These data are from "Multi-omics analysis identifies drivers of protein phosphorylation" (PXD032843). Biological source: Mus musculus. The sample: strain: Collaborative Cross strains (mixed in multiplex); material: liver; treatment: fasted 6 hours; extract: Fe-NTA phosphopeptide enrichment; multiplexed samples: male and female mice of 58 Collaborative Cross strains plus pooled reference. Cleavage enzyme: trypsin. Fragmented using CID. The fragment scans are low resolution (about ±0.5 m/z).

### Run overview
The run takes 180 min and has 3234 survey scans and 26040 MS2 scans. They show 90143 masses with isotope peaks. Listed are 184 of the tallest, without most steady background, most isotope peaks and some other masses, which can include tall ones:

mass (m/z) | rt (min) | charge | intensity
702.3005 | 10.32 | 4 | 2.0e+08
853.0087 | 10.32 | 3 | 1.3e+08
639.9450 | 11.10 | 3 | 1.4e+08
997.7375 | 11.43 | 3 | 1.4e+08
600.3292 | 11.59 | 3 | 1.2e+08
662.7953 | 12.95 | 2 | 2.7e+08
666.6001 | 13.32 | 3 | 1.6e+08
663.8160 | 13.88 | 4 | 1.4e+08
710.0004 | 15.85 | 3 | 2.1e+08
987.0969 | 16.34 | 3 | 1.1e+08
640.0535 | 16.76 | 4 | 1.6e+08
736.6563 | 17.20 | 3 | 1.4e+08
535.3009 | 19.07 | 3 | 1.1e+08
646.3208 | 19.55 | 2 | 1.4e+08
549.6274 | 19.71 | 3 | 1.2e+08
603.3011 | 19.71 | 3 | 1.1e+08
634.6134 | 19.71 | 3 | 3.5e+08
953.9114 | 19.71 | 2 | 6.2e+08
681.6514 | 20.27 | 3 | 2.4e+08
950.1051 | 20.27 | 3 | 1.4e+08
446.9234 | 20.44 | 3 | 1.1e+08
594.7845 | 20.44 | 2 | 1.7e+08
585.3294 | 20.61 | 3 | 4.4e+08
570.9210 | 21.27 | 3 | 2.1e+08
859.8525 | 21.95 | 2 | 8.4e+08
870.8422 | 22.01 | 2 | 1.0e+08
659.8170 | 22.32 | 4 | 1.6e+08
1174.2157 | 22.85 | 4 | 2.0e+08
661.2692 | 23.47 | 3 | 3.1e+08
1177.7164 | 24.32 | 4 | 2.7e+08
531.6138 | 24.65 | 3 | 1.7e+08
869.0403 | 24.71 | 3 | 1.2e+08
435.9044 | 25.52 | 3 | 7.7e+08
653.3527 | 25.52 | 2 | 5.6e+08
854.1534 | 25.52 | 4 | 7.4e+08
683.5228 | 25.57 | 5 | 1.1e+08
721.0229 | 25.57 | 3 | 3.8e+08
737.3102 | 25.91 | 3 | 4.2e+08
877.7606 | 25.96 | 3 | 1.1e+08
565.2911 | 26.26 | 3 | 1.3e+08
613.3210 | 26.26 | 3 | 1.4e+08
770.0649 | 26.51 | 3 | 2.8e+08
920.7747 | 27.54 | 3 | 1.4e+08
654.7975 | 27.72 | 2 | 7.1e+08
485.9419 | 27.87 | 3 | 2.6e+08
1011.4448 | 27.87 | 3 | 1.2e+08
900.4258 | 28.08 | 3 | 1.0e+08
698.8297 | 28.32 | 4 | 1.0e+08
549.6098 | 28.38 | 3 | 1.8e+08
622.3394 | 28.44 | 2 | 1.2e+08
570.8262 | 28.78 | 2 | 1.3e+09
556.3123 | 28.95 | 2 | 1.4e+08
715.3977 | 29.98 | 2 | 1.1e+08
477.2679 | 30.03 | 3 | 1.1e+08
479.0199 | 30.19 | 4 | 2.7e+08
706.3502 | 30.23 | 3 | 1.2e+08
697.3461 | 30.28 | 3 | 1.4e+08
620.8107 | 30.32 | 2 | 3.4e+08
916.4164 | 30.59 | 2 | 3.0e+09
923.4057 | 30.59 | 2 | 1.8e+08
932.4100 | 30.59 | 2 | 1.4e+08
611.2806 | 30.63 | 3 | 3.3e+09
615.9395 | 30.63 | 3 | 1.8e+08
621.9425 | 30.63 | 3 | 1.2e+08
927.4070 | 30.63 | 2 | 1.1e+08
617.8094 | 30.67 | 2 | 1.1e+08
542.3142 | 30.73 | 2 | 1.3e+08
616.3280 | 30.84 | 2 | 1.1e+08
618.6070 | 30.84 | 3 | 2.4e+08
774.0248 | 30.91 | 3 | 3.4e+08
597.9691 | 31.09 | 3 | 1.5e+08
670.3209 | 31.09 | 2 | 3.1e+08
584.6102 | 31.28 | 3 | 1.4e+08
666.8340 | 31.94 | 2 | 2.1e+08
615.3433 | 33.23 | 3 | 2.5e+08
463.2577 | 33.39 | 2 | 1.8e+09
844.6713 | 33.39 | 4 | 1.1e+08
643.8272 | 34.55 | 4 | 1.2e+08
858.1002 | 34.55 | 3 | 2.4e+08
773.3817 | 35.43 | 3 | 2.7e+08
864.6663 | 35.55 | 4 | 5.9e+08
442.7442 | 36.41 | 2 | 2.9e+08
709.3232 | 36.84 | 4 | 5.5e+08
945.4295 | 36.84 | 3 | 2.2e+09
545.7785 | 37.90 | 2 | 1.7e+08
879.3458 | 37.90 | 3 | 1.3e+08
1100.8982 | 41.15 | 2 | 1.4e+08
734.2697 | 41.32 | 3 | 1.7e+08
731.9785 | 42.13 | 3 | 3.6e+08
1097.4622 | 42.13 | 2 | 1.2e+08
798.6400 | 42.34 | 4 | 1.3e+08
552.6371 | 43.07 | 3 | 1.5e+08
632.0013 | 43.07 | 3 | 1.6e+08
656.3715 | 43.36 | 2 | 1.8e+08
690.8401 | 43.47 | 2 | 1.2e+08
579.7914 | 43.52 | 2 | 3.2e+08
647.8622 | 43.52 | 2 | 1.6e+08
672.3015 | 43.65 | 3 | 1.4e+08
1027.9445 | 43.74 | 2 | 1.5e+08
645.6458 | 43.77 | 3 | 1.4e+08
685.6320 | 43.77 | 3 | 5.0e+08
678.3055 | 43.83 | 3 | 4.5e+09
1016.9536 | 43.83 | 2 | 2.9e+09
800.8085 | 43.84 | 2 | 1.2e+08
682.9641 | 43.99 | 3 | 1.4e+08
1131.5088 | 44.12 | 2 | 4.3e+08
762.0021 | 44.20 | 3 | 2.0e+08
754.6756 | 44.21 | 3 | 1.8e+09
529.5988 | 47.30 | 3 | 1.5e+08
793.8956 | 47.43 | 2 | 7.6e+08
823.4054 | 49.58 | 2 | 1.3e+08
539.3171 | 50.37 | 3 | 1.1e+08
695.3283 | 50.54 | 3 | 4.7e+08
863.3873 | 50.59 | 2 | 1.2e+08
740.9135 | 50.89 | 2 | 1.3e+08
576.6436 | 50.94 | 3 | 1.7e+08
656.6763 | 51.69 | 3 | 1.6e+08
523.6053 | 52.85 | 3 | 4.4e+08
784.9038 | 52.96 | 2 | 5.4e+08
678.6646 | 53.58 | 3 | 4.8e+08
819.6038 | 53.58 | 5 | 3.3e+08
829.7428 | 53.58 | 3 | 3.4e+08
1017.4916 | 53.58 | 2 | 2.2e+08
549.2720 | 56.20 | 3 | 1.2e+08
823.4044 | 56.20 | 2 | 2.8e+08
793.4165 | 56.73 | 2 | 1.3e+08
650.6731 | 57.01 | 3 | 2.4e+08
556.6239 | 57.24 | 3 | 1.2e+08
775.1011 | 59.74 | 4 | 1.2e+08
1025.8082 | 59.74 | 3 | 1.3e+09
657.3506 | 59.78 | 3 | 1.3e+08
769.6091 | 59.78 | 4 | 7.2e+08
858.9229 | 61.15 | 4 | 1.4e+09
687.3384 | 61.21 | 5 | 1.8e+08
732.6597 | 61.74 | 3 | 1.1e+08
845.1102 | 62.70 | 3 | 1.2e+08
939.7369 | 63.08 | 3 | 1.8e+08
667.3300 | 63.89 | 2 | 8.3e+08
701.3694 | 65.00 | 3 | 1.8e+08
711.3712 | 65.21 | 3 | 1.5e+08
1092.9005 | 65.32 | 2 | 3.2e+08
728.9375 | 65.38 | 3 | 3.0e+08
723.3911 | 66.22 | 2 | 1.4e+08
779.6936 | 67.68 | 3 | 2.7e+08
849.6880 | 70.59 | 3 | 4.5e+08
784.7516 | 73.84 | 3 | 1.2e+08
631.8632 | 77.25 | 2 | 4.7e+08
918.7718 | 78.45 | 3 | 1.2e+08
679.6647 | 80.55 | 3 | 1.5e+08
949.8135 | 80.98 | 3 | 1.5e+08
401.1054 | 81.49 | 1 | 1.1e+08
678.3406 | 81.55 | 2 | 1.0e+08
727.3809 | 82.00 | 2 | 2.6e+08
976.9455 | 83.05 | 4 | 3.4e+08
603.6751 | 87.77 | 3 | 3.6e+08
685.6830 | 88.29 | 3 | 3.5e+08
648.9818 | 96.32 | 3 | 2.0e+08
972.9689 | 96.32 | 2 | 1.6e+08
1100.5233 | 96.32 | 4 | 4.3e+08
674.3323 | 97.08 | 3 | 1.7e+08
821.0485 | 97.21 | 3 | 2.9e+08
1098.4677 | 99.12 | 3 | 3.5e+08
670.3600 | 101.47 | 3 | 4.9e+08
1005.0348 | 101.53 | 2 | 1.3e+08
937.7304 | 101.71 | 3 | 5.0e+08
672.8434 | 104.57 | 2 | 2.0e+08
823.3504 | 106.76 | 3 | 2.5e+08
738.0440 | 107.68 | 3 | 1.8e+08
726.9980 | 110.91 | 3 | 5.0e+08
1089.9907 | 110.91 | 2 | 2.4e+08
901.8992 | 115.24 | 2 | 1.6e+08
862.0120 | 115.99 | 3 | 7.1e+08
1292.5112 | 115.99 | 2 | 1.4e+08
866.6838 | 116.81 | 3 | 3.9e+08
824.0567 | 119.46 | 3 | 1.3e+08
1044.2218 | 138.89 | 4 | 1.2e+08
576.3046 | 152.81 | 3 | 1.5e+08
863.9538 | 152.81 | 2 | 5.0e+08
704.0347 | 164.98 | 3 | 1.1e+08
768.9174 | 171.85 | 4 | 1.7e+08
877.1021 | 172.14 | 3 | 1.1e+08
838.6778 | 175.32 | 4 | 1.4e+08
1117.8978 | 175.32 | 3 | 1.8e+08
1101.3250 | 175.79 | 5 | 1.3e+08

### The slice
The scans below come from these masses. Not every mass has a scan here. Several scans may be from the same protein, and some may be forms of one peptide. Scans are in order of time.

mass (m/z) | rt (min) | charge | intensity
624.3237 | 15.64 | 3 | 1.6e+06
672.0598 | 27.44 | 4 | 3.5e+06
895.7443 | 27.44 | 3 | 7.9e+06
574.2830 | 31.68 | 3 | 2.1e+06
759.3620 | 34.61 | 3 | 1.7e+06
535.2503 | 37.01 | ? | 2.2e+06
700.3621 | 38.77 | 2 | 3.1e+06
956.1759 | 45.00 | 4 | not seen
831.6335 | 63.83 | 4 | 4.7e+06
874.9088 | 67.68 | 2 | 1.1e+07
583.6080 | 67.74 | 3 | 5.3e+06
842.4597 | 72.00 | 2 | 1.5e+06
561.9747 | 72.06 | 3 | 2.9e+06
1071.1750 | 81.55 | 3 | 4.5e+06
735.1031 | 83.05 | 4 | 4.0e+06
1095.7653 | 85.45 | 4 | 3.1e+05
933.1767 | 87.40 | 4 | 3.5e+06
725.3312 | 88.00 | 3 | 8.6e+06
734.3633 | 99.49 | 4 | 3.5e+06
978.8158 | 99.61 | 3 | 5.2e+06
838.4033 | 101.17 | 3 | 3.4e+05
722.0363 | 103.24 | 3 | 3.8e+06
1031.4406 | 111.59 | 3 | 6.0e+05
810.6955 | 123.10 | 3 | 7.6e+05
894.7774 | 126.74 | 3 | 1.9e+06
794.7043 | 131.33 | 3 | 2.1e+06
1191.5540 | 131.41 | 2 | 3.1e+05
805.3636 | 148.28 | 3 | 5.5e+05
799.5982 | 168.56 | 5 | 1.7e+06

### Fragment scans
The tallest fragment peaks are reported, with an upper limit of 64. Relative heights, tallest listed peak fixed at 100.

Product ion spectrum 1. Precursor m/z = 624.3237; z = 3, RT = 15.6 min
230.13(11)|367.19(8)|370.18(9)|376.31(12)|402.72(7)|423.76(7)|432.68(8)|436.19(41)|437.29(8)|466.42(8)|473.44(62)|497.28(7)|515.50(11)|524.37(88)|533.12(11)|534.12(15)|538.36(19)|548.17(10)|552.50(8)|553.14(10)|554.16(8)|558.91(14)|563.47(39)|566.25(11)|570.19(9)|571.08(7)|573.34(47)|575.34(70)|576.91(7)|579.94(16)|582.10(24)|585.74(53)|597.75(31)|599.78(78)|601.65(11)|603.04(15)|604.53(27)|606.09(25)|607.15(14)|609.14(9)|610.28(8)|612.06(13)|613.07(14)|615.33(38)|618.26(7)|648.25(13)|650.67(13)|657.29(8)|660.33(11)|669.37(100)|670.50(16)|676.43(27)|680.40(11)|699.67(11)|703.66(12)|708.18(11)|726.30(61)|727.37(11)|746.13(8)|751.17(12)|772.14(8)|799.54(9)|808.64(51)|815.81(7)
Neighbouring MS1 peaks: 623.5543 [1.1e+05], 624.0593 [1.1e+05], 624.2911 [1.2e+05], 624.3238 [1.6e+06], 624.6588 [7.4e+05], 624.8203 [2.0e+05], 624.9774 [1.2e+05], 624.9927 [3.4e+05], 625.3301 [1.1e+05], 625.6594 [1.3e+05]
Assignment: [TMT6plex]-HS[Phospho]PDRQDGPVPK[TMT6plex] - 99%
Peak labels: 367.19 [b1], 376.31 [y1], 402.72 [b5-H3PO4 2+], 436.19 [b2-H3PO4], 437.29 [b2-H3PO4 isotope], 473.44 [y2], 524.37 [b7-H3PO4 2+], 534.12 [b2], 563.47 [y8 2+], 573.34 [b7 2+], 601.65 [b8 2+ or b9-H3PO4 2+], 618.26 [precursor-H2O 3+], 648.25 [b4-H3PO4], 650.67 [b10-H3PO4 2+ or b9 2+], 669.37 [y4], 670.50 [y4 isotope], 699.67 [b10 2+ or b11-H3PO4 2+], 726.30 [y5], 727.37 [y5 isotope], 746.13 [b4]

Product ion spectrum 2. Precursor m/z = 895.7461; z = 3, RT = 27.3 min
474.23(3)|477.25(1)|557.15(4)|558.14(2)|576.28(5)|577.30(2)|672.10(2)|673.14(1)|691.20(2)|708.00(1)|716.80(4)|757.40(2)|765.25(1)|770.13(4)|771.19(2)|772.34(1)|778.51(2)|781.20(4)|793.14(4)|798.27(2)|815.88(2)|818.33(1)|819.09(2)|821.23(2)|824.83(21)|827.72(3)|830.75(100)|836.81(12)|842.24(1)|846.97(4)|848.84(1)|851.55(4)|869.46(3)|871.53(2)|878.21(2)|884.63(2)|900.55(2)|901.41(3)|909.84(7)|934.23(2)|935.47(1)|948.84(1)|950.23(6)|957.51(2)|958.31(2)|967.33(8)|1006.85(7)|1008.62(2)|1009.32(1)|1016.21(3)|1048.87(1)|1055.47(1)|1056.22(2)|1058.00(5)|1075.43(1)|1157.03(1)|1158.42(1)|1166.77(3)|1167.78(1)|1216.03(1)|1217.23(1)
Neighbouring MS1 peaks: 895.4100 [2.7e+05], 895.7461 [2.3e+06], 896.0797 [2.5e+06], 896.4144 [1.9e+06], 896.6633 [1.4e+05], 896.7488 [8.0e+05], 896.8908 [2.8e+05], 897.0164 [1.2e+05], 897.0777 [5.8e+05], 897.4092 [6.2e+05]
Assignment: [TMT6plex]-EDT[Phospho]DQEEK[TMT6plex]AS[Phospho]NEDVTK[TMT6plex] - 99%
Peak labels: 474.23 [b2], 557.15 [b3-H3PO4], 558.14 [b3-H3PO4 isotope], 576.28 [y3], 577.30 [y3 isotope], 757.40 [b8 2+], 770.13 [b4], 771.19 [b4 isotope], 884.63 [b11-H3PO4 2+], 958.31 [y12 2+], 1056.22 [b14-H3PO4 2+]

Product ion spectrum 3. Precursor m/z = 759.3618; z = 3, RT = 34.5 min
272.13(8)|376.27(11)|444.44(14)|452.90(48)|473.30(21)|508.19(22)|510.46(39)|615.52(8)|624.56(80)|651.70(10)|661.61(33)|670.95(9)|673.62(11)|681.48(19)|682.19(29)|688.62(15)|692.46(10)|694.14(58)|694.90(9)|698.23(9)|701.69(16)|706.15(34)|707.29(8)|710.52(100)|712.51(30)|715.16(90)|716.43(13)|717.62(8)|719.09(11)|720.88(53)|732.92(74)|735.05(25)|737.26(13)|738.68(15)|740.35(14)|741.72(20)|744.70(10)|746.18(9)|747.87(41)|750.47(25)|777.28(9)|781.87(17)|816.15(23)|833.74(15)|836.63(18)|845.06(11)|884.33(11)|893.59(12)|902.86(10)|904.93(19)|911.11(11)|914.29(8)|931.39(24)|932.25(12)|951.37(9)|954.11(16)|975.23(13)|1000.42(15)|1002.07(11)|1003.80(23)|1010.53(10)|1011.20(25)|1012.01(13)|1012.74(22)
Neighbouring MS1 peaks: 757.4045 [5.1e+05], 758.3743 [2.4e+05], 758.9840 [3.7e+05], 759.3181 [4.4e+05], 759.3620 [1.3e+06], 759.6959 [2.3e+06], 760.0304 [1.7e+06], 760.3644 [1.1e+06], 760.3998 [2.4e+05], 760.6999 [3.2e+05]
Assignment: [TMT6plex]-TLS[Phospho]TSDDVEDRENEK[TMT6plex] - 55%; else [TMT6plex]-TLST[Phospho]SDDVEDRENEK[TMT6plex] - 15%; else [TMT6plex]-TLSTS[Phospho]DDVEDRENEK[TMT6plex] - 15%; else [TMT6plex]-T[Phospho]LSTSDDVEDRENEK[TMT6plex] - 5%
Peak labels (top candidate): 376.27 [y1], 444.44 [b2], 452.90 [y5 2+], 510.46 [y6 2+], 624.56 [y8 2+], 682.19 [y9 2+], 712.51 [b4], 833.74 [y12 2+], 914.29 [b6]

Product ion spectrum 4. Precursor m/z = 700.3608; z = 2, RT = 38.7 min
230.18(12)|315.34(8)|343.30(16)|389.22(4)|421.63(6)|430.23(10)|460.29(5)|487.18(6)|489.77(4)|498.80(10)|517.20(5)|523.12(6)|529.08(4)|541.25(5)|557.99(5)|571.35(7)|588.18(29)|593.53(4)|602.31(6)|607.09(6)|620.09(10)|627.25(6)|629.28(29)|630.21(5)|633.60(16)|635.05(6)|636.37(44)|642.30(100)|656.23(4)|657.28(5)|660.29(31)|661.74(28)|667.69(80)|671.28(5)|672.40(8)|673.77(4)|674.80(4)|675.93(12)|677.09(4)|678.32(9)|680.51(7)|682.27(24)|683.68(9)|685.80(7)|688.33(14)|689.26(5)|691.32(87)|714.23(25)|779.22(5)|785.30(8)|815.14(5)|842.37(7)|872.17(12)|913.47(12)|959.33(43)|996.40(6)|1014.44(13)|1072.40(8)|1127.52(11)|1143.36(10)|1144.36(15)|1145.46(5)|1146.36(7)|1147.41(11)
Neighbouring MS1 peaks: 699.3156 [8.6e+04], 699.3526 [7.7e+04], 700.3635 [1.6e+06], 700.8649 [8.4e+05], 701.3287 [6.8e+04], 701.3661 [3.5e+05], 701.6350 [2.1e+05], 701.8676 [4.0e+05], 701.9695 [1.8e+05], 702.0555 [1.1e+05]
Assignment: [TMT6plex]-LSGTGS[Phospho]AGATIR - 85%; else [TMT6plex]-LSGT[Phospho]GSAGATIR - 15%
Peak labels (top candidate): 315.34 [a1], 343.30 [b1], 389.22 [y3], 430.23 [b2], 460.29 [y4], 487.18 [b3], 517.20 [y5], 588.18 [b4 or y6], 627.25 [b5-H2O], 657.28 [y7-H3PO4], 691.32 [precursor-H2O 2+], 714.23 [y8-H3PO4 or b6-H3PO4], 785.30 [b7-H3PO4], 842.37 [b8-H3PO4], 913.47 [b9-H3PO4 or y9], 959.33 [y11-H3PO4], 1014.44 [b10-H3PO4], 1127.52 [b11-H3PO4]

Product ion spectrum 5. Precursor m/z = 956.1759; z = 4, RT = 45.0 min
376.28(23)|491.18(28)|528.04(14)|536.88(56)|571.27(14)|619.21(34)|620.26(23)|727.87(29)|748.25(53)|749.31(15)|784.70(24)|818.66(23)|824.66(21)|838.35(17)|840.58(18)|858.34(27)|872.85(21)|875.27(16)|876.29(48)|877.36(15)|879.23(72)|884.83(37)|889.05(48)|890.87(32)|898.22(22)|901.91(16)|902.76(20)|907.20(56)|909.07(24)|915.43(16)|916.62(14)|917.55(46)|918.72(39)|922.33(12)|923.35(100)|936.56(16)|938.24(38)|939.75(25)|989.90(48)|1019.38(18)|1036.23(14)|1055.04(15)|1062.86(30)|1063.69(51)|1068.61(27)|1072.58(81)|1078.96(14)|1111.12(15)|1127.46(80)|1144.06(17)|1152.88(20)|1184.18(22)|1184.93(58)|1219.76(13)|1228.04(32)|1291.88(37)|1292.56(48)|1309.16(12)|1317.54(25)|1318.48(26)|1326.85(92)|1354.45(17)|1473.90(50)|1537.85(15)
Assignment: none found

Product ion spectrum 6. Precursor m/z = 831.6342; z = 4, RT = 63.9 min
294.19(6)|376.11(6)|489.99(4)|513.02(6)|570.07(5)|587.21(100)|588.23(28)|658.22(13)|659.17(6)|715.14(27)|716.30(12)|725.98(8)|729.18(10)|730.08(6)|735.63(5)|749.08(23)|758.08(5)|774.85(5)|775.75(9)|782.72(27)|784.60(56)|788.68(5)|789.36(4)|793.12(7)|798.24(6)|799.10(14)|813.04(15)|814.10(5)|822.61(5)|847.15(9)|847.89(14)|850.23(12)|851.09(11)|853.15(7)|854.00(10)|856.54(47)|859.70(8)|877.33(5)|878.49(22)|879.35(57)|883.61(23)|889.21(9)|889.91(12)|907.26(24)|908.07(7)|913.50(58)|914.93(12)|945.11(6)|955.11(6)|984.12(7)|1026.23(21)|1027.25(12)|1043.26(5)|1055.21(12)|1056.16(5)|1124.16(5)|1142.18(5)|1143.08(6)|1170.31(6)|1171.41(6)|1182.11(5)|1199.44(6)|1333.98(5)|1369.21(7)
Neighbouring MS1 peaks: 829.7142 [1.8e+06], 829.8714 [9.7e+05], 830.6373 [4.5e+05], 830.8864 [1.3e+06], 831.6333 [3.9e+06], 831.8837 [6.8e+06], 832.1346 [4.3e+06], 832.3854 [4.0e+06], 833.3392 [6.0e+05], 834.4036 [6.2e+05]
Assignment: [TMT6plex]-GS[Phospho]FNPGDASGPEAAGSPPEEGGTSEAAPNK[TMT6plex] - 85%; else [TMT6plex]-GSFNPGDAS[Phospho]GPEAAGSPPEEGGTSEAAPNK[TMT6plex] - 15%
Peak labels (top candidate): 294.19 [y3 2+], 376.11 [y1], 587.21 [y3], 588.23 [y3 isotope], 658.22 [y4], 659.17 [y4 isotope], 715.14 [b4], 716.30 [b4 isotope], 729.18 [y5], 730.08 [y5 isotope], 813.04 [b15 2+], 847.15 [b16-H2O 2+], 850.23 [y15 2+], 856.54 [b16 2+], 879.35 [y16 2+], 914.93 [y17 2+], 984.12 [b7], 1055.21 [b8], 1056.16 [b8 isotope], 1142.18 [b9], 1170.31 [y23 2+], 1199.44 [b10]

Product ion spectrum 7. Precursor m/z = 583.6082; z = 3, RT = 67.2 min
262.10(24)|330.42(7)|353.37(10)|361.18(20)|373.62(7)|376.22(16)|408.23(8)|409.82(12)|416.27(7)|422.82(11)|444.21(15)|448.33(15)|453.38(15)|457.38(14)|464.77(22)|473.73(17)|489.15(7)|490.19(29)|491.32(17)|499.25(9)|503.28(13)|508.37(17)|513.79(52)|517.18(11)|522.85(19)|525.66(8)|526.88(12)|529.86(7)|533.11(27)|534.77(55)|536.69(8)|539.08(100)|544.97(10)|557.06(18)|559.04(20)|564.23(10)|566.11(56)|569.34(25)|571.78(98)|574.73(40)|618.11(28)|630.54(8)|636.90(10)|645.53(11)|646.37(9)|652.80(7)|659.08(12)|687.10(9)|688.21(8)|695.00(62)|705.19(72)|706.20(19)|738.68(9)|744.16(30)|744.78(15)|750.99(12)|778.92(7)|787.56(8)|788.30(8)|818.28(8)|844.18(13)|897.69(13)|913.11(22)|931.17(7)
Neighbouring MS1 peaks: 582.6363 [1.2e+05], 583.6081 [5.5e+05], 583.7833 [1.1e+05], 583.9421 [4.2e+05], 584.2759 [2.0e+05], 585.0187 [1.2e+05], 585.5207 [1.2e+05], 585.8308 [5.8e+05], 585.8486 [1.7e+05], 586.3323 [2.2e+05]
Assignment: [TMT6plex]-C[Carbamidomethyl]SSLS[Phospho]SLSQEVSR - 40%; else [TMT6plex]-C[Carbamidomethyl]SS[Phospho]LSSLSQEVSR - 30%; else [TMT6plex]-C[Carbamidomethyl]S[Phospho]SLSSLSQEVSR - 25%; else [TMT6plex]-C[Carbamidomethyl]SSLSS[Phospho]LSQEVSR - 5%
Peak labels (top candidate): 262.10 [y2], 353.37 [y6 2+], 361.18 [y3], 373.62 [b5-H3PO4 2+], 409.82 [y7 2+], 453.38 [y8 2+], 473.73 [b7-H3PO4 2+], 490.19 [y4], 513.79 [b7-H2O 2+], 517.18 [b8-H3PO4 2+], 522.85 [b7 2+], 536.69 [y9 2+], 564.23 [b3], 566.11 [b8 2+], 618.11 [y5], 636.90 [y11 2+], 695.00 [b10 2+], 705.19 [y6], 706.20 [y6 isotope], 744.16 [b11 2+], 778.92 [b12-H2O 2+], 788.30 [b12 2+], 818.28 [y7], 931.17 [b6]

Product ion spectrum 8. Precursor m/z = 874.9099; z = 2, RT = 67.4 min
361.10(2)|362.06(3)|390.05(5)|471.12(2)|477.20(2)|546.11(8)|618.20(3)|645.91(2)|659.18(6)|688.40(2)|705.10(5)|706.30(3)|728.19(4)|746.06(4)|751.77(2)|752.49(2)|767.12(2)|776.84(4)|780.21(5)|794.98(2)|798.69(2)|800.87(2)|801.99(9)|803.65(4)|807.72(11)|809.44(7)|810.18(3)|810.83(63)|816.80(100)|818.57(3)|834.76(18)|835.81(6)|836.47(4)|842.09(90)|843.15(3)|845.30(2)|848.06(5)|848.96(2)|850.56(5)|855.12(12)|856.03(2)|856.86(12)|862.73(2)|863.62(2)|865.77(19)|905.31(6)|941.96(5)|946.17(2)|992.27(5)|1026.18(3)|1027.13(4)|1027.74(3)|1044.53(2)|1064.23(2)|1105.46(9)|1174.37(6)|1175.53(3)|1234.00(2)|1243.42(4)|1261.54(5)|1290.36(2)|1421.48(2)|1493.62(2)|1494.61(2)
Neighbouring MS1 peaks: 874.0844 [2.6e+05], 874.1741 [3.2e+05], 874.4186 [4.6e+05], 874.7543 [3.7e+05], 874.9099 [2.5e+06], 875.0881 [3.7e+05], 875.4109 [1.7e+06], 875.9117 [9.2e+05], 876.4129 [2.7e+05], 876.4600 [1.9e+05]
Assignment: [TMT6plex]-C[Carbamidomethyl]SS[Phospho]LSSLSQEVSR - 80%
Peak labels: 361.10 [y3], 362.06 [a1], 390.05 [b1], 546.11 [b3-H3PO4], 618.20 [y5], 659.18 [b4-H3PO4], 865.77 [precursor-H2O 2+], 905.31 [y8], 992.27 [y9], 1105.46 [y10], 1174.37 [y11-H3PO4], 1175.53 [y11-H3PO4 isotope], 1261.54 [y12-H3PO4]

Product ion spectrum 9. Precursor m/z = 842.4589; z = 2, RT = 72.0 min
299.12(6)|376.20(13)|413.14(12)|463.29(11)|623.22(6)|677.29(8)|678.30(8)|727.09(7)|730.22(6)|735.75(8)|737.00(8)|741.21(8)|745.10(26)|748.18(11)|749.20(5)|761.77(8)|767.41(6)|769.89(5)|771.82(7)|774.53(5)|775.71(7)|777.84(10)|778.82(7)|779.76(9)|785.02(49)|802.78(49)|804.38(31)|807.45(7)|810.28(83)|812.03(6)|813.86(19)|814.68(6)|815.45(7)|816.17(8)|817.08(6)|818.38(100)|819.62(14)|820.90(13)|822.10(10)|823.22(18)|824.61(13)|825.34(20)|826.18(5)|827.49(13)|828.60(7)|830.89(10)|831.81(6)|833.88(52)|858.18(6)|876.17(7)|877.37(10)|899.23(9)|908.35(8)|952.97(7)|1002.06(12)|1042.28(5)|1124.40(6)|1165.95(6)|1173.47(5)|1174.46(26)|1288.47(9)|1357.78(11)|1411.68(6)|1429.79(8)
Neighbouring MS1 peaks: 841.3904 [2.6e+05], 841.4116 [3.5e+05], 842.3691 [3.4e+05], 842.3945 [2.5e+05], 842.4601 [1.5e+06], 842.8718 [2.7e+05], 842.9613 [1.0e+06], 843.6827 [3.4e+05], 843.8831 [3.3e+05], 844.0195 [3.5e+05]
Assignment: [TMT6plex]-S[Phospho]NPSIQATLSK[TMT6plex] - 85%
Peak labels: 376.20 [y1], 413.14 [b2-H3PO4], 463.29 [y2], 677.29 [y4 or b4-H2O], 748.18 [y5], 749.20 [y5 isotope], 833.88 [precursor-H2O 2+], 908.35 [a6], 1173.47 [y9]

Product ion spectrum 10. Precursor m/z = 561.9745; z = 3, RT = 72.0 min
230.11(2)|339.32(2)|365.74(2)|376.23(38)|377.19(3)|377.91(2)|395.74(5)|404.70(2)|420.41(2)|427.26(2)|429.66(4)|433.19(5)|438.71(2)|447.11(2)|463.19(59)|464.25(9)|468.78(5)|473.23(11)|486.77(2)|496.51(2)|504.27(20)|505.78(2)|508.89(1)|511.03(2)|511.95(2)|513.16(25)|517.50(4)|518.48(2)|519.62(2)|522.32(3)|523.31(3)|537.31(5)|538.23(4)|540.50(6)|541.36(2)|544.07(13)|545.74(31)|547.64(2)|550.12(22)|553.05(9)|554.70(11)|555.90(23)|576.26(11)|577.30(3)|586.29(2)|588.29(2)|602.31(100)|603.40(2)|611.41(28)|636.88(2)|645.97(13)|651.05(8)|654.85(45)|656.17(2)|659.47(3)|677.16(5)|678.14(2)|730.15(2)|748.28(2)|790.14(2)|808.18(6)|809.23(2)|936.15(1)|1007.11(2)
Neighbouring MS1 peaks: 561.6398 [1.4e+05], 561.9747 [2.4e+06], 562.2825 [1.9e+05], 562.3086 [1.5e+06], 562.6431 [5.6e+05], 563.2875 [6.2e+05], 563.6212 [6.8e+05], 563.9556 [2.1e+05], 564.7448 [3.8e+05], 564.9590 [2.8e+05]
Assignment: [TMT6plex]-S[Phospho]NPSIQATLSK[TMT6plex] - 75%; else [TMT6plex]-SNPS[Phospho]IQATLSK[TMT6plex] - 25%
Peak labels (top candidate): 339.32 [y4 2+], 376.23 [y1], 377.19 [y1 isotope], 395.74 [b5-H2O 2+], 429.66 [y6-H2O 2+], 463.19 [y2], 464.25 [y2 isotope], 468.78 [b6 2+], 504.27 [b7 2+], 505.78 [b8-H3PO4 2+], 545.74 [b8-H2O 2+], 554.70 [b8 2+], 555.90 [precursor-H2O 3+], 576.26 [y3], 577.30 [y3 isotope], 602.31 [b9-H2O 2+], 611.41 [b9 2+], 645.97 [b10-H2O 2+], 654.85 [b10 2+], 659.47 [y4-H2O], 808.18 [b5], 809.23 [b5 isotope]

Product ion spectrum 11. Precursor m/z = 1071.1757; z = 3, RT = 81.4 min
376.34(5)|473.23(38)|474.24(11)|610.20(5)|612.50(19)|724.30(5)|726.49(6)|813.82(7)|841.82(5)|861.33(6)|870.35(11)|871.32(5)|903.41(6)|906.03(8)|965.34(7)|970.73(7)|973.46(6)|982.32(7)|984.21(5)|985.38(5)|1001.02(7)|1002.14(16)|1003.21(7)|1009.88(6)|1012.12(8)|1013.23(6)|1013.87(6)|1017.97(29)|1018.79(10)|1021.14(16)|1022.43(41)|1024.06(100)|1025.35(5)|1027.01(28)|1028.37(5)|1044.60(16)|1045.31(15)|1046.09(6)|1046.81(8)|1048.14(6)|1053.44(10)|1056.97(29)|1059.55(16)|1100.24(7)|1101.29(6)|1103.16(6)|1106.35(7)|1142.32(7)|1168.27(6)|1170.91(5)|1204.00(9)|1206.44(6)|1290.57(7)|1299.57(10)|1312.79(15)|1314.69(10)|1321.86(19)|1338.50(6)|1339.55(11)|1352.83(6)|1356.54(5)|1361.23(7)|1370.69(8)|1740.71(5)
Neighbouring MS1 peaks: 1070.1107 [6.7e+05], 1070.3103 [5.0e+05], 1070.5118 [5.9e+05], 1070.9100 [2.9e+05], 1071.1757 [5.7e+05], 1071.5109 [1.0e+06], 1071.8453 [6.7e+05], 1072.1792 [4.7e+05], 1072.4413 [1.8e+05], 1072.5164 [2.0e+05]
Assignment: [TMT6plex]-STS[Phospho]SEEAVATEAGGSSLDELQENHPK[TMT6plex] - 30%; else [TMT6plex]-STSS[Phospho]EEAVATEAGGSSLDELQENHPK[TMT6plex] - 30%; else [TMT6plex]-S[Phospho]TSSEEAVATEAGGSSLDELQENHPK[TMT6plex] - 25%; else [TMT6plex]-ST[Phospho]SSEEAVATEAGGSSLDELQENHPK[TMT6plex] - 15%
Peak labels (top candidate): 376.34 [y1], 473.23 [y2], 474.24 [y2 isotope], 610.20 [y3], 612.50 [y8 2+], 724.30 [y4], 726.49 [y10 2+], 870.35 [y14 2+], 903.41 [b7-H3PO4], 906.03 [y15 2+], 970.73 [y16 2+], 973.46 [a7], 1012.12 [y17-H2O 2+], 1021.14 [y17 2+], 1056.97 [y18 2+], 1059.55 [b19 2+], 1106.35 [y19 2+], 1338.50 [y9], 1361.23 [b24-H2O 2+]

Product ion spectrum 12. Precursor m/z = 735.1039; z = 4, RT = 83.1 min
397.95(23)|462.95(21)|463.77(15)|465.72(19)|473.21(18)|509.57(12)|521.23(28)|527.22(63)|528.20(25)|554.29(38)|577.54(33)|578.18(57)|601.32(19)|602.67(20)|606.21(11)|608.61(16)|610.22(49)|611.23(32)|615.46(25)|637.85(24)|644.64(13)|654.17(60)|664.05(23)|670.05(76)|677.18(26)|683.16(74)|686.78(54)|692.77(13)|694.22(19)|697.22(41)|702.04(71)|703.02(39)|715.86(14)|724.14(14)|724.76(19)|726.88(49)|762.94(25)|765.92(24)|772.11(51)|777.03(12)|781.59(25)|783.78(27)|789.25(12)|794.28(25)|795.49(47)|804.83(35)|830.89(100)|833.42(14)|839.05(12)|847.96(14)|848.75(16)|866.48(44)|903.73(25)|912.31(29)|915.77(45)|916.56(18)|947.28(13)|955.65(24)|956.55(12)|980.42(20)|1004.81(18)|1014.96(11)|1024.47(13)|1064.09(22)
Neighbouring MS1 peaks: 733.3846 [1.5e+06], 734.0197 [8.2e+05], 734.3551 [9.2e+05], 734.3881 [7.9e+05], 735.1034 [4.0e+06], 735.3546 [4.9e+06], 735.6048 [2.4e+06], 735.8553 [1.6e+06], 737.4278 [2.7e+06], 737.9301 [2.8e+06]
Assignment: [TMT6plex]-YGC[Carbamidomethyl]PGS[Phospho]PSQELSHPLHSPGLPAPSR - 95%
Peak labels: 527.22 [y5], 528.20 [y5 isotope], 610.22 [b3], 683.16 [y13 2+], 697.22 [y7], 726.88 [y14 2+], 794.28 [y8], 833.42 [b6-H3PO4], 847.96 [y16 2+], 912.31 [y17 2+], 955.65 [y18 2+]

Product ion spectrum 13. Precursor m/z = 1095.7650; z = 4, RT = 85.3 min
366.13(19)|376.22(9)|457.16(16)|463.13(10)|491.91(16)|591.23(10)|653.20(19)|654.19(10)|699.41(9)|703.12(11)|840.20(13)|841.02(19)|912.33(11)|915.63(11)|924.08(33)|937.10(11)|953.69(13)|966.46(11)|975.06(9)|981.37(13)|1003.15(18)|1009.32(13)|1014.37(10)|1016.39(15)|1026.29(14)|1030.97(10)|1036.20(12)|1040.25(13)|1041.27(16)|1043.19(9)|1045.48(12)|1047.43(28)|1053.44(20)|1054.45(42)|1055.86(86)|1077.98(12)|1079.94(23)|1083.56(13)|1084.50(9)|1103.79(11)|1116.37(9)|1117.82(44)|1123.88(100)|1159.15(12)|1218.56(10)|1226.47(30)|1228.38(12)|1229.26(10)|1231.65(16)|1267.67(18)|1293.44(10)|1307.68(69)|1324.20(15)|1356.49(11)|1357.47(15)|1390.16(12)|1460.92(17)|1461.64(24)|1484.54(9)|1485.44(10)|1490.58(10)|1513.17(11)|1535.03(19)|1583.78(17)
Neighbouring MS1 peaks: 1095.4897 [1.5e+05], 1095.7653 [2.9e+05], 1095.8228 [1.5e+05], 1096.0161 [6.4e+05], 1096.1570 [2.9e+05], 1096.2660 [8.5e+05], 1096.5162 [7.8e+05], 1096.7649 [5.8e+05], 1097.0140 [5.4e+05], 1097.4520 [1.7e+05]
Assignment: [TMT6plex]-QVPVMQGAGMQGASM[Oxidation]QGGSQPGGFS[Phospho]PGQSQVTPQDHEK[TMT6plex] - 40%; else [TMT6plex]-QVPVMQGAGMQGASM[Oxidation]QGGS[Phospho]QPGGFSPGQSQVTPQDHEK[TMT6plex] - 25%; else [TMT6plex]-QVPVMQGAGM[Oxidation]QGASMQGGSQPGGFS[Phospho]PGQSQVTPQDHEK[TMT6plex] - 15%
Peak labels (top candidate): 376.22 [y1], 457.16 [b2], 491.91 [y6 2+], 699.41 [y10 2+], 912.33 [b6], 924.08 [y14 2+ or b16 2+], 1054.45 [y17 2+ or y18-H3PO4 2+], 1083.56 [y7], 1084.50 [y7 isotope], 1218.56 [y22-H3PO4 2+], 1267.67 [y22 2+ or b24 2+], 1484.54 [y26 2+ or b13], 1513.17 [y27 2+]

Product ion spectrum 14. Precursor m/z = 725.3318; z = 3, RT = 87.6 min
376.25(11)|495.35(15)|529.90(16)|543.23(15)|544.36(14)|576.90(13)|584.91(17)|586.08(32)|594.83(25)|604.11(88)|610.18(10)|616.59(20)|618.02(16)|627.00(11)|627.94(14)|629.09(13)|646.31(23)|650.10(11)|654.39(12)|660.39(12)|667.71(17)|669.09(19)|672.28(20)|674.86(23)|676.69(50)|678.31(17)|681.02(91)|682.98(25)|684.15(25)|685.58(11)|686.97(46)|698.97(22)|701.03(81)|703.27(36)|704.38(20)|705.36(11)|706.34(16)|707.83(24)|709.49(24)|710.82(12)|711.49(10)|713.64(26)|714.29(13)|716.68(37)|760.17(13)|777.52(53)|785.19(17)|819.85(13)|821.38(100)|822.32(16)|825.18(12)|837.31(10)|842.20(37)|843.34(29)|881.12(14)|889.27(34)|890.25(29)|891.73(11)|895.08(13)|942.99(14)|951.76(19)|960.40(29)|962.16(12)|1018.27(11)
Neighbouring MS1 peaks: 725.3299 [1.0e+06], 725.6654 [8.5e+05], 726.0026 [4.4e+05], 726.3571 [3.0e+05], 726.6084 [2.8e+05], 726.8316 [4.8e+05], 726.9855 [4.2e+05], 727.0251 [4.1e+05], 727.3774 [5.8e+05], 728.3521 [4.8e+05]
Assignment: [TMT6plex]-LSLC[Carbamidomethyl]GEES[Phospho]FGTGSDHIR - 99%
Peak labels: 495.35 [y9 2+], 543.23 [b3], 610.18 [y5-NH3], 627.00 [y5], 646.31 [b10-H3PO4 2+], 703.27 [b4], 704.38 [b4 isotope], 707.83 [y12 2+], 760.17 [b5], 785.19 [y7], 842.20 [y8], 889.27 [b6], 1018.27 [b7]

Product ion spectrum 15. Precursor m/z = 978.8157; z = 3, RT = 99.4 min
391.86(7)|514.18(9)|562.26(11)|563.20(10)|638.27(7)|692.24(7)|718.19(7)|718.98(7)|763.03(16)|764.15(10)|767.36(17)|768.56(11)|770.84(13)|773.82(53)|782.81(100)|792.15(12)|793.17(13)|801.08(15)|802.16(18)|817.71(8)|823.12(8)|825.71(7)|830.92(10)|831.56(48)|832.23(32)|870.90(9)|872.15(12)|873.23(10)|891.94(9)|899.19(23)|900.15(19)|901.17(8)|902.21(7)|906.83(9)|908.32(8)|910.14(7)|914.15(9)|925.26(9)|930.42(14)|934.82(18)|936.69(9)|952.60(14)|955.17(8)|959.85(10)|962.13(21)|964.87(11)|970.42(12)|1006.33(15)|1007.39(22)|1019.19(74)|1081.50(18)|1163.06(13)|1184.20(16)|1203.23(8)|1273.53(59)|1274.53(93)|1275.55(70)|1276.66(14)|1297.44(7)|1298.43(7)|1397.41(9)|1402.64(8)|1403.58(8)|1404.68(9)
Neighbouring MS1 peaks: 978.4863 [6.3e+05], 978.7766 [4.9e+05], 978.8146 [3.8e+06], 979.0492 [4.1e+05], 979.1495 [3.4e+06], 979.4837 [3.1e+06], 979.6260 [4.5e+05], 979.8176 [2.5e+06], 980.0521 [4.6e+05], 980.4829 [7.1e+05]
Assignment: [TMT6plex]-QSS[Phospho]TADAPEAQHEPGITITEWK[TMT6plex] - 45%; else [TMT6plex]-QS[Phospho]STADAPEAQHEPGITITEWK[TMT6plex] - 40%; else [TMT6plex]-QSST[Phospho]ADAPEAQHEPGITITEWK[TMT6plex] - 10%
Peak labels (top candidate): 514.18 [b3-H3PO4 or y11 3+], 562.26 [y2], 718.19 [b12-H3PO4 2+], 770.84 [y11 2+], 782.81 [b13-H3PO4 2+], 792.15 [y4], 830.92 [b14-H3PO4 2+ or y20 3+], 831.56 [b13 2+], 870.90 [b14-H2O 2+], 872.15 [b7-H3PO4], 899.19 [b6], 908.32 [b15 2+], 934.82 [y14 2+], 964.87 [b16 2+], 970.42 [b7], 1006.33 [y6], 1273.53 [y9], 1297.44 [b11-H3PO4], 1402.64 [y10], 1403.58 [y10 isotope]

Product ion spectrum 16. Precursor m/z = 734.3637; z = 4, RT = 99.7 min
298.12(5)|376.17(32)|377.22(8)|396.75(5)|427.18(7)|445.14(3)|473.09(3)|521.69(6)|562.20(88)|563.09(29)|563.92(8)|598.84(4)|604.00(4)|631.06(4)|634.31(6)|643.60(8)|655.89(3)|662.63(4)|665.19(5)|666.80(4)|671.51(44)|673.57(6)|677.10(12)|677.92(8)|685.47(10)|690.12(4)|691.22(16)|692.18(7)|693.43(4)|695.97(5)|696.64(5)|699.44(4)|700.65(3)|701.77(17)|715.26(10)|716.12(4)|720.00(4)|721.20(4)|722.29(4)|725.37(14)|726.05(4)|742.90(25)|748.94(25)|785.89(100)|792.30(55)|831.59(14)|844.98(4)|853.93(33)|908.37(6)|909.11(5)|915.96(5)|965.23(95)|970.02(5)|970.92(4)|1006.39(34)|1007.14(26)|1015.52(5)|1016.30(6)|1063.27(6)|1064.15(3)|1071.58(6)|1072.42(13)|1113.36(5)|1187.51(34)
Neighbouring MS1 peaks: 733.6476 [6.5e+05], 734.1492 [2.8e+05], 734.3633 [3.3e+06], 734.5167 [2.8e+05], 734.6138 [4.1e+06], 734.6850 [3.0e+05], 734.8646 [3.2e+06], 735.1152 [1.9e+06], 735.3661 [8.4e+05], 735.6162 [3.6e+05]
Assignment: [TMT6plex]-QSS[Phospho]TADAPEAQHEPGITITEWK[TMT6plex] - 45%; else [TMT6plex]-QSST[Phospho]ADAPEAQHEPGITITEWK[TMT6plex] - 25%; else [TMT6plex]-QS[Phospho]STADAPEAQHEPGITITEWK[TMT6plex] - 25%
Peak labels (top candidate): 376.17 [y1], 377.22 [y1 isotope], 427.18 [b2-H2O], 445.14 [b2], 562.20 [y2], 563.09 [y2 isotope], 691.22 [y3], 692.18 [y3 isotope], 701.77 [y10 2+], 792.30 [y4], 831.59 [b13 2+], 908.37 [b15 2+], 915.96 [b16-H3PO4 2+], 965.23 [b16 2+], 1006.39 [y6], 1015.52 [b17 2+], 1072.42 [b18 2+], 1187.51 [b20 2+]

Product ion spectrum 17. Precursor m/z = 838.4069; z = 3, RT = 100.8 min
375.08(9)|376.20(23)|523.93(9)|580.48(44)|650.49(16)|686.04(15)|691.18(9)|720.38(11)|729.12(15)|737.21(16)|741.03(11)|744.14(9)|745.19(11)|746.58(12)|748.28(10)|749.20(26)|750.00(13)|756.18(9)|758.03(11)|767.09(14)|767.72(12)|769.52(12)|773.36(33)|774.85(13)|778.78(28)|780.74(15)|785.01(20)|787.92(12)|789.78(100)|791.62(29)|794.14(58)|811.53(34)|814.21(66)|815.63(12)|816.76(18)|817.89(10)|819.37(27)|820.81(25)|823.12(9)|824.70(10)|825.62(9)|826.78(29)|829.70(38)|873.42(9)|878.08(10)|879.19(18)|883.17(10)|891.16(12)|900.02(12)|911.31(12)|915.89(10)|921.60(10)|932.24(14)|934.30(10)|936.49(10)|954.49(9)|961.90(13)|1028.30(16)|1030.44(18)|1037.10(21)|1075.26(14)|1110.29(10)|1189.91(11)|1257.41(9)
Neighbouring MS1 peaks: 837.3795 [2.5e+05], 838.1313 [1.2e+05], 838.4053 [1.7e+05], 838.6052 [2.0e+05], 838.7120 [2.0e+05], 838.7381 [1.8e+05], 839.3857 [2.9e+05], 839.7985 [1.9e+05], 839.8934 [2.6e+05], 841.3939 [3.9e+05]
Assignment: [TMT6plex]-NQPTVYIAAS[Phospho]PPNTDEMISR - 60%
Peak labels: 375.08 [y3], 580.48 [y10 2+], 650.49 [y12-H3PO4 2+], 686.04 [y13-H3PO4 2+], 769.52 [b5], 774.85 [b12 2+], 791.62 [y14 2+], 891.16 [b15-H3PO4 2+]

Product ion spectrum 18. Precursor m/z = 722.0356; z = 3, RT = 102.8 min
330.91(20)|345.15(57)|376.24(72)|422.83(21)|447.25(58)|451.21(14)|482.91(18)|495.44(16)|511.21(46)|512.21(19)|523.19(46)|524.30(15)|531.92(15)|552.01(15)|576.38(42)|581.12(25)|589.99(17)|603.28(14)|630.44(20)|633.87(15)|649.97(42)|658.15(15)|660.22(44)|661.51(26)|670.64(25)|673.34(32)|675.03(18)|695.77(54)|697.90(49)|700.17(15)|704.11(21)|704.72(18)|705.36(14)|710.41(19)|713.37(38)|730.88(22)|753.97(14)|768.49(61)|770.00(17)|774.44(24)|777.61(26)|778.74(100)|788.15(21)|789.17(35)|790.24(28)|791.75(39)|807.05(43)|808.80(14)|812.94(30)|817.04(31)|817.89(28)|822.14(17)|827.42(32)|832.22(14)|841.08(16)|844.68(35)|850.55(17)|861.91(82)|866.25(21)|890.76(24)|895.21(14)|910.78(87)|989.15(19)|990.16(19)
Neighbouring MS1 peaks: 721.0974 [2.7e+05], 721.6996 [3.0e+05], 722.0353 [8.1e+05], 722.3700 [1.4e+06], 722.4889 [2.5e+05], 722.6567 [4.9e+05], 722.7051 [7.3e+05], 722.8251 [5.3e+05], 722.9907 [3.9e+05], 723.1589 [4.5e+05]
Assignment: [TMT6plex]-DPS[Phospho]PC[Carbamidomethyl]PVITVEHFK[TMT6plex] - 99%
Peak labels: 345.15 [b1], 376.24 [y1], 482.91 [b7-H3PO4 2+], 511.21 [b3-H3PO4], 512.21 [b3-H3PO4 isotope], 523.19 [y2], 524.30 [y2 isotope], 531.92 [b7 2+], 552.01 [y7 2+], 581.12 [a3], 589.99 [b9-H3PO4 2+], 649.97 [y9 2+], 660.22 [y3], 778.74 [y11 2+], 789.17 [y4], 861.91 [y12 2+], 866.25 [b5], 910.78 [y13 2+]

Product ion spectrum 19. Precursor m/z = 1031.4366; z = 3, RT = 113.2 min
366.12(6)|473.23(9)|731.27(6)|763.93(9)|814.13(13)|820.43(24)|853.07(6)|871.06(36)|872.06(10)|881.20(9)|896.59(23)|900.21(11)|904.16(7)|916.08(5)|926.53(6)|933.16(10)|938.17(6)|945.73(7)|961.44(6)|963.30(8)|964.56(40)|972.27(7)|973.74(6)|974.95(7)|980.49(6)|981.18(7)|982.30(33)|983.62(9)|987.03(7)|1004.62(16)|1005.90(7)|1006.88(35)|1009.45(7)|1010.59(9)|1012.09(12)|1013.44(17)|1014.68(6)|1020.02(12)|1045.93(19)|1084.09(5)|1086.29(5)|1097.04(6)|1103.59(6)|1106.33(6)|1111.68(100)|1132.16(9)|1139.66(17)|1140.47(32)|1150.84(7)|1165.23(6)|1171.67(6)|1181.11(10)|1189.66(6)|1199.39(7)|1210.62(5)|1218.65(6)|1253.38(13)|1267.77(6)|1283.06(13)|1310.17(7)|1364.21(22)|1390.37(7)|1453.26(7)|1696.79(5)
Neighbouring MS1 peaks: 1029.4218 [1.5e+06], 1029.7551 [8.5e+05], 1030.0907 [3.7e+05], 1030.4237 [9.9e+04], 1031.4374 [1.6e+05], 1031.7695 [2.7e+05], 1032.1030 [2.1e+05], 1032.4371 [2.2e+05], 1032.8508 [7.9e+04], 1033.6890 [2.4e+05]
Assignment: [TMT6plex]-ENQVVELHYNAIC[Carbamidomethyl]QYMGPGDS[Phospho]DED - 90%
Peak labels: 473.23 [b2], 763.93 [b11 2+], 814.13 [y7], 820.43 [b12 2+], 853.07 [y8-H2O], 871.06 [y8], 872.06 [y8 isotope], 900.21 [b13 2+], 904.16 [y9-H3PO4], 964.56 [b14 2+], 1013.44 [a7], 1045.93 [b15 2+], 1111.68 [b16 2+], 1140.47 [b17 2+], 1165.23 [y10], 1453.26 [y12]

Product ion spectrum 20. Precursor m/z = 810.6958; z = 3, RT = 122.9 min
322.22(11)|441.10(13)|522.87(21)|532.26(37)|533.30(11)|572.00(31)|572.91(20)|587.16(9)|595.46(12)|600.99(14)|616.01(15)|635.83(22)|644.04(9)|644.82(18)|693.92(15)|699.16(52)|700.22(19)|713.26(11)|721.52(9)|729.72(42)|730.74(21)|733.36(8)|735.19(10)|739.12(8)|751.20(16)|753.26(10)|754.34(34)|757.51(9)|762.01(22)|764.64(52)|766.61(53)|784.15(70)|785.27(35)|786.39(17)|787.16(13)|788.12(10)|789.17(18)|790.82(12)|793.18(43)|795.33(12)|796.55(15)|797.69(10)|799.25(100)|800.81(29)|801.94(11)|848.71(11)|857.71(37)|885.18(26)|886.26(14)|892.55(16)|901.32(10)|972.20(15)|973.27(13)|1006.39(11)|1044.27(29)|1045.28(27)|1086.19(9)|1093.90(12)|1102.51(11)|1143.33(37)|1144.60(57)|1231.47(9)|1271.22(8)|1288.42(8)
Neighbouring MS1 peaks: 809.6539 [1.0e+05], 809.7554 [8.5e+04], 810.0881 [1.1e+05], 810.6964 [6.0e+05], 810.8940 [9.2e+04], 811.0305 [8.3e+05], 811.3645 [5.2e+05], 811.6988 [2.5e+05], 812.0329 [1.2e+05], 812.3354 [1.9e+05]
Assignment: [TMT6plex]-YDFEPYVSNNSWS[Phospho]PIM[Oxidation]R - 95%
Peak labels: 532.26 [y4], 533.30 [y4 isotope], 644.04 [y10 2+], 693.92 [y11 2+], 699.16 [y5], 700.22 [y5 isotope], 729.72 [b10 2+], 784.15 [b4], 785.27 [b4 isotope], 885.18 [y6], 886.26 [y6 isotope], 972.20 [y7], 1044.27 [b6], 1086.19 [y8], 1143.33 [b7], 1288.42 [y11-H3PO4]

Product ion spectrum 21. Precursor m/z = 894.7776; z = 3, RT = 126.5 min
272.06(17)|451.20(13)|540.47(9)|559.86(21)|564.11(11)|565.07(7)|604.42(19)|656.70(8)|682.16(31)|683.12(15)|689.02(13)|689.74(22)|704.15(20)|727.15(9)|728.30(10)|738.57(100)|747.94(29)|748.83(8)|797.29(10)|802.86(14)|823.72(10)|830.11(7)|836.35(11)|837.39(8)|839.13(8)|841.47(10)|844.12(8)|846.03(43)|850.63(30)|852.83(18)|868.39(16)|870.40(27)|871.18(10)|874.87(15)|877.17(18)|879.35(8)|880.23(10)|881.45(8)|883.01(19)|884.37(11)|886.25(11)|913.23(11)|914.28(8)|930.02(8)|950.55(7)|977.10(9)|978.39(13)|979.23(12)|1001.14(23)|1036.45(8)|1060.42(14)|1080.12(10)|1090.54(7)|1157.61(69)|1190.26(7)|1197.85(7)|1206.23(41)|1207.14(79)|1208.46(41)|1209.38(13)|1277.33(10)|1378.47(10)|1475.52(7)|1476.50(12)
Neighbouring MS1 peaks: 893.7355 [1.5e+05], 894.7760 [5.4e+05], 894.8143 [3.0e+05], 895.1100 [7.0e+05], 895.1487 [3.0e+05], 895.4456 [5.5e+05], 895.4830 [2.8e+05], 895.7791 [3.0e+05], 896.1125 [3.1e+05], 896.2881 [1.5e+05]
Assignment: [TMT6plex]-VAGPQPAQTGAPQGS[Phospho]LGEYLFER - 90%
Peak labels: 451.20 [y3], 564.11 [y4], 604.42 [b11 2+], 682.16 [b5], 683.12 [b5 isotope], 689.74 [y11 2+], 727.15 [y5], 738.57 [y12 2+], 802.86 [y14 2+], 836.35 [b16-H3PO4 2+], 839.13 [y6-NH3], 852.83 [y15 2+], 913.23 [y7], 914.28 [y7 isotope], 950.55 [a8], 978.39 [b8 or b18 2+], 1001.14 [y18 2+], 1060.42 [b19 2+], 1190.26 [b21 2+], 1378.47 [y11], 1475.52 [y12]

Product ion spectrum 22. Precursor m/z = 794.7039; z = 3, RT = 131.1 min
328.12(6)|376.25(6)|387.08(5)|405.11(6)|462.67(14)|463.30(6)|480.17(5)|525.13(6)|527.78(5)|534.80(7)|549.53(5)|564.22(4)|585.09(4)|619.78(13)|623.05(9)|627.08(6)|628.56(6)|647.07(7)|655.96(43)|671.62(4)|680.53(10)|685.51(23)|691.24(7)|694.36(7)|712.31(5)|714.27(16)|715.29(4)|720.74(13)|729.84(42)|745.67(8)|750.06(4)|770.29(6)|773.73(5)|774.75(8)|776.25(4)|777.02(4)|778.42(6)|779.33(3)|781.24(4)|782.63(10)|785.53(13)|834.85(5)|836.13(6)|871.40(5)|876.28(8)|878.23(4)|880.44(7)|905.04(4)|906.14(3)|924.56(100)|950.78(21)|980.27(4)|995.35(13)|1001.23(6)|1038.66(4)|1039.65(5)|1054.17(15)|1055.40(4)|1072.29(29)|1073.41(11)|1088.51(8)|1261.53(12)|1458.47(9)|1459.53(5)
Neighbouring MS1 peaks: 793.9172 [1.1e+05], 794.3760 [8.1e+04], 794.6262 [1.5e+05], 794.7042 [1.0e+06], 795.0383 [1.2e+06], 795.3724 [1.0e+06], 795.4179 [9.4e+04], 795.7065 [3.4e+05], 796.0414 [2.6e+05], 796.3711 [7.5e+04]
Assignment: [Acetyl]-AGRES[Phospho]PPPSAPSMAPISFGFTR - 98%
Peak labels: 405.11 [y3-H2O], 462.67 [y8 2+], 480.17 [y4], 525.13 [b5-H3PO4], 585.09 [b11 2+], 619.78 [b12-H2O 2+], 623.05 [b5], 627.08 [y5], 628.56 [b12 2+], 655.96 [y12 2+], 680.53 [b14-H3PO4 2+], 691.24 [y13 2+], 694.36 [b13 2+], 714.27 [y6], 715.29 [y6 isotope], 720.74 [b14-H2O 2+], 729.84 [b14 2+], 774.75 [y15-NH3 2+ or y15-H2O 2+], 778.42 [b15 2+], 834.85 [b16 2+], 878.23 [b17 2+], 880.44 [y17 2+], 924.56 [y8], 980.27 [b19 2+], 995.35 [y9], 1001.23 [b9], 1054.17 [b20 2+ or b10-H2O], 1072.29 [b10], 1073.41 [b10 isotope], 1458.47 [b14], 1459.53 [b14 isotope]

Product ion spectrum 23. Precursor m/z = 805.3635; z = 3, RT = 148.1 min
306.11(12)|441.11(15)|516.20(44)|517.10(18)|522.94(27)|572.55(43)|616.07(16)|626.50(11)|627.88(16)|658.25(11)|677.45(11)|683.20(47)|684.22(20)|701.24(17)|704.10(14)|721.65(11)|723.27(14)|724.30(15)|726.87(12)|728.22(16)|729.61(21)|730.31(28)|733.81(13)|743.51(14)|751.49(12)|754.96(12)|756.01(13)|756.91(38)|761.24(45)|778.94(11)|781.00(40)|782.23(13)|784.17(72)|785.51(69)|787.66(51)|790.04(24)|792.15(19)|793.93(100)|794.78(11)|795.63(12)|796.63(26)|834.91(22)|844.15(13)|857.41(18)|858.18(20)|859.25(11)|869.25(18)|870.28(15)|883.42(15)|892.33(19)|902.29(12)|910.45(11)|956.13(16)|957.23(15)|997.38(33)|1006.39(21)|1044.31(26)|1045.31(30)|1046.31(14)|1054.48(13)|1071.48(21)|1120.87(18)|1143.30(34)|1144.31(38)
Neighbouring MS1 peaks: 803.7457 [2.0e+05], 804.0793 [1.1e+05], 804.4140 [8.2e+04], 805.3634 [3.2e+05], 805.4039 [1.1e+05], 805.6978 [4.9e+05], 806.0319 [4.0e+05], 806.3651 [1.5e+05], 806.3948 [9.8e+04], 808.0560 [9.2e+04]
Relative to scan 20, this peptide measures about 16.00 Da lighter. Recurring here: that scan's b4, b6, b7 and b10 2+. Moved by the same mass: scan 20's y4 to 516.20, y5 to 683.20, y6 to 869.25, y7 to 956.13.
Assignment: [TMT6plex]-YDFEPYVSNNSWS[Phospho]PIMR - 98%
Peak labels: 306.11 [y2], 516.20 [y4], 517.10 [y4 isotope], 683.20 [y5], 684.22 [y5 isotope], 729.61 [b10 2+], 784.17 [b4], 857.41 [b12-H2O 2+], 869.25 [y6], 956.13 [y7], 1044.31 [b6], 1071.48 [b16-H3PO4 2+], 1143.30 [b7]

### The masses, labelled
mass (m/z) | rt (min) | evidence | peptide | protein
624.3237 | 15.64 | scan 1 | [TMT6plex]-HS[Phospho]PDRQDGPVPK[TMT6plex] | Gpkow
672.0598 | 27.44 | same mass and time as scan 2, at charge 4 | [TMT6plex]-EDT[Phospho]DQEEK[TMT6plex]AS[Phospho]NEDVTK[TMT6plex] | Psip1
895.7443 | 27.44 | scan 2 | [TMT6plex]-EDT[Phospho]DQEEK[TMT6plex]AS[Phospho]NEDVTK[TMT6plex] | Psip1
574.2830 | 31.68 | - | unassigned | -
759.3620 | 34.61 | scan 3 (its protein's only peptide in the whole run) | [TMT6plex]-TLS[Phospho]TSDDVEDRENEK[TMT6plex] (site uncertain) | Exoc4 (rests on one peptide)
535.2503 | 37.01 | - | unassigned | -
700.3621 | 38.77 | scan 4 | [TMT6plex]-LSGTGS[Phospho]AGATIR (site uncertain) | Pgm1
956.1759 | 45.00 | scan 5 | unassigned | -
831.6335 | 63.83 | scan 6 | [TMT6plex]-GS[Phospho]FNPGDASGPEAAGSPPEEGGTSEAAPNK[TMT6plex] (site uncertain) | Arhgap45
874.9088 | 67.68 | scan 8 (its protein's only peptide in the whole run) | [TMT6plex]-C[Carbamidomethyl]SS[Phospho]LSSLSQEVSR (uncertain) | Sec16a, if the peptide is right (rests on one peptide)
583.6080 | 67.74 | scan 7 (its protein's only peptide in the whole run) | [TMT6plex]-C[Carbamidomethyl]SSLS[Phospho]SLSQEVSR (site uncertain) | Sec16a (rests on one peptide)
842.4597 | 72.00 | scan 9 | [TMT6plex]-S[Phospho]NPSIQATLSK[TMT6plex] | Crtc3
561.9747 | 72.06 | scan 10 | [TMT6plex]-S[Phospho]NPSIQATLSK[TMT6plex] (site uncertain) | Crtc3
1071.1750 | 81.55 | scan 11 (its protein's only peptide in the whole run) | [TMT6plex]-STS[Phospho]SEEAVATEAGGSSLDELQENHPK[TMT6plex] (site uncertain) | Uri1 (rests on one peptide)
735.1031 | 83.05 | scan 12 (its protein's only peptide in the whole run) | [TMT6plex]-YGC[Carbamidomethyl]PGS[Phospho]PSQELSHPLHSPGLPAPSR | Mprip (rests on one peptide)
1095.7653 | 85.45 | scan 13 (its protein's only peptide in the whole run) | [TMT6plex]-QVPVMQGAGMQGASM[Oxidation]QGGSQPGGFS[Phospho]PGQSQVTPQDHEK[TMT6plex] (only a guess) | Cstf2, if the peptide is right (rests on one peptide)
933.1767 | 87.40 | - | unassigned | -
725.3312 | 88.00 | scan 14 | [TMT6plex]-LSLC[Carbamidomethyl]GEES[Phospho]FGTGSDHIR | Pgm1
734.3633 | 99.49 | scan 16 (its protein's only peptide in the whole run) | [TMT6plex]-QSS[Phospho]TADAPEAQHEPGITITEWK[TMT6plex] (site uncertain) | Phkb (rests on one peptide)
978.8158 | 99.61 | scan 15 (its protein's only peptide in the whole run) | [TMT6plex]-QSS[Phospho]TADAPEAQHEPGITITEWK[TMT6plex] (site uncertain) | Phkb (rests on one peptide)
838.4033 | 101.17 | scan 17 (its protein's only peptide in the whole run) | [TMT6plex]-NQPTVYIAAS[Phospho]PPNTDEMISR (uncertain) | Tab2, if the peptide is right (rests on one peptide)
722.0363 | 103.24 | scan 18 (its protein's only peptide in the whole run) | [TMT6plex]-DPS[Phospho]PC[Carbamidomethyl]PVITVEHFK[TMT6plex] | Aak1 (rests on one peptide)
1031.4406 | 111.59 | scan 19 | [TMT6plex]-ENQVVELHYNAIC[Carbamidomethyl]QYMGPGDS[Phospho]DED | Gpkow
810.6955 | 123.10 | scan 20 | [TMT6plex]-YDFEPYVSNNSWS[Phospho]PIM[Oxidation]R | Arhgap45
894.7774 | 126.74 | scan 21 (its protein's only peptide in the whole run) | [TMT6plex]-VAGPQPAQTGAPQGS[Phospho]LGEYLFER | Ftl1 (rests on one peptide)
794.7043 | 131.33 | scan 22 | [Acetyl]-AGRES[Phospho]PPPSAPSMAPISFGFTR | Gpkow
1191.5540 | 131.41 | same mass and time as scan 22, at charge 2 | [Acetyl]-AGRES[Phospho]PPPSAPSMAPISFGFTR | Gpkow
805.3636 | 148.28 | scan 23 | [TMT6plex]-YDFEPYVSNNSWS[Phospho]PIMR | Arhgap45
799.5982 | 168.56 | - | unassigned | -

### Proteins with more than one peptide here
- Scans 1, 19 and 22: 3 peptides of G-patch domain and KOW motifs-containing protein (Gpkow, Q56A08). These scans cover residues 2-23, 347-358 and 465-488 of its 488 residues.
- Scans 4 and 14: 2 peptides of Phosphoglucomutase-1 (Pgm1, Q9D0F9). These scans cover residues 371-387 and 504-515 of its 562 residues.
- Scans 6, 20 and 23: 2 peptides of Rho GTPase-activating protein 45 (Arhgap45, Q3TBD2). These scans cover residues 556-572 and 576-605 of its 1116 residues.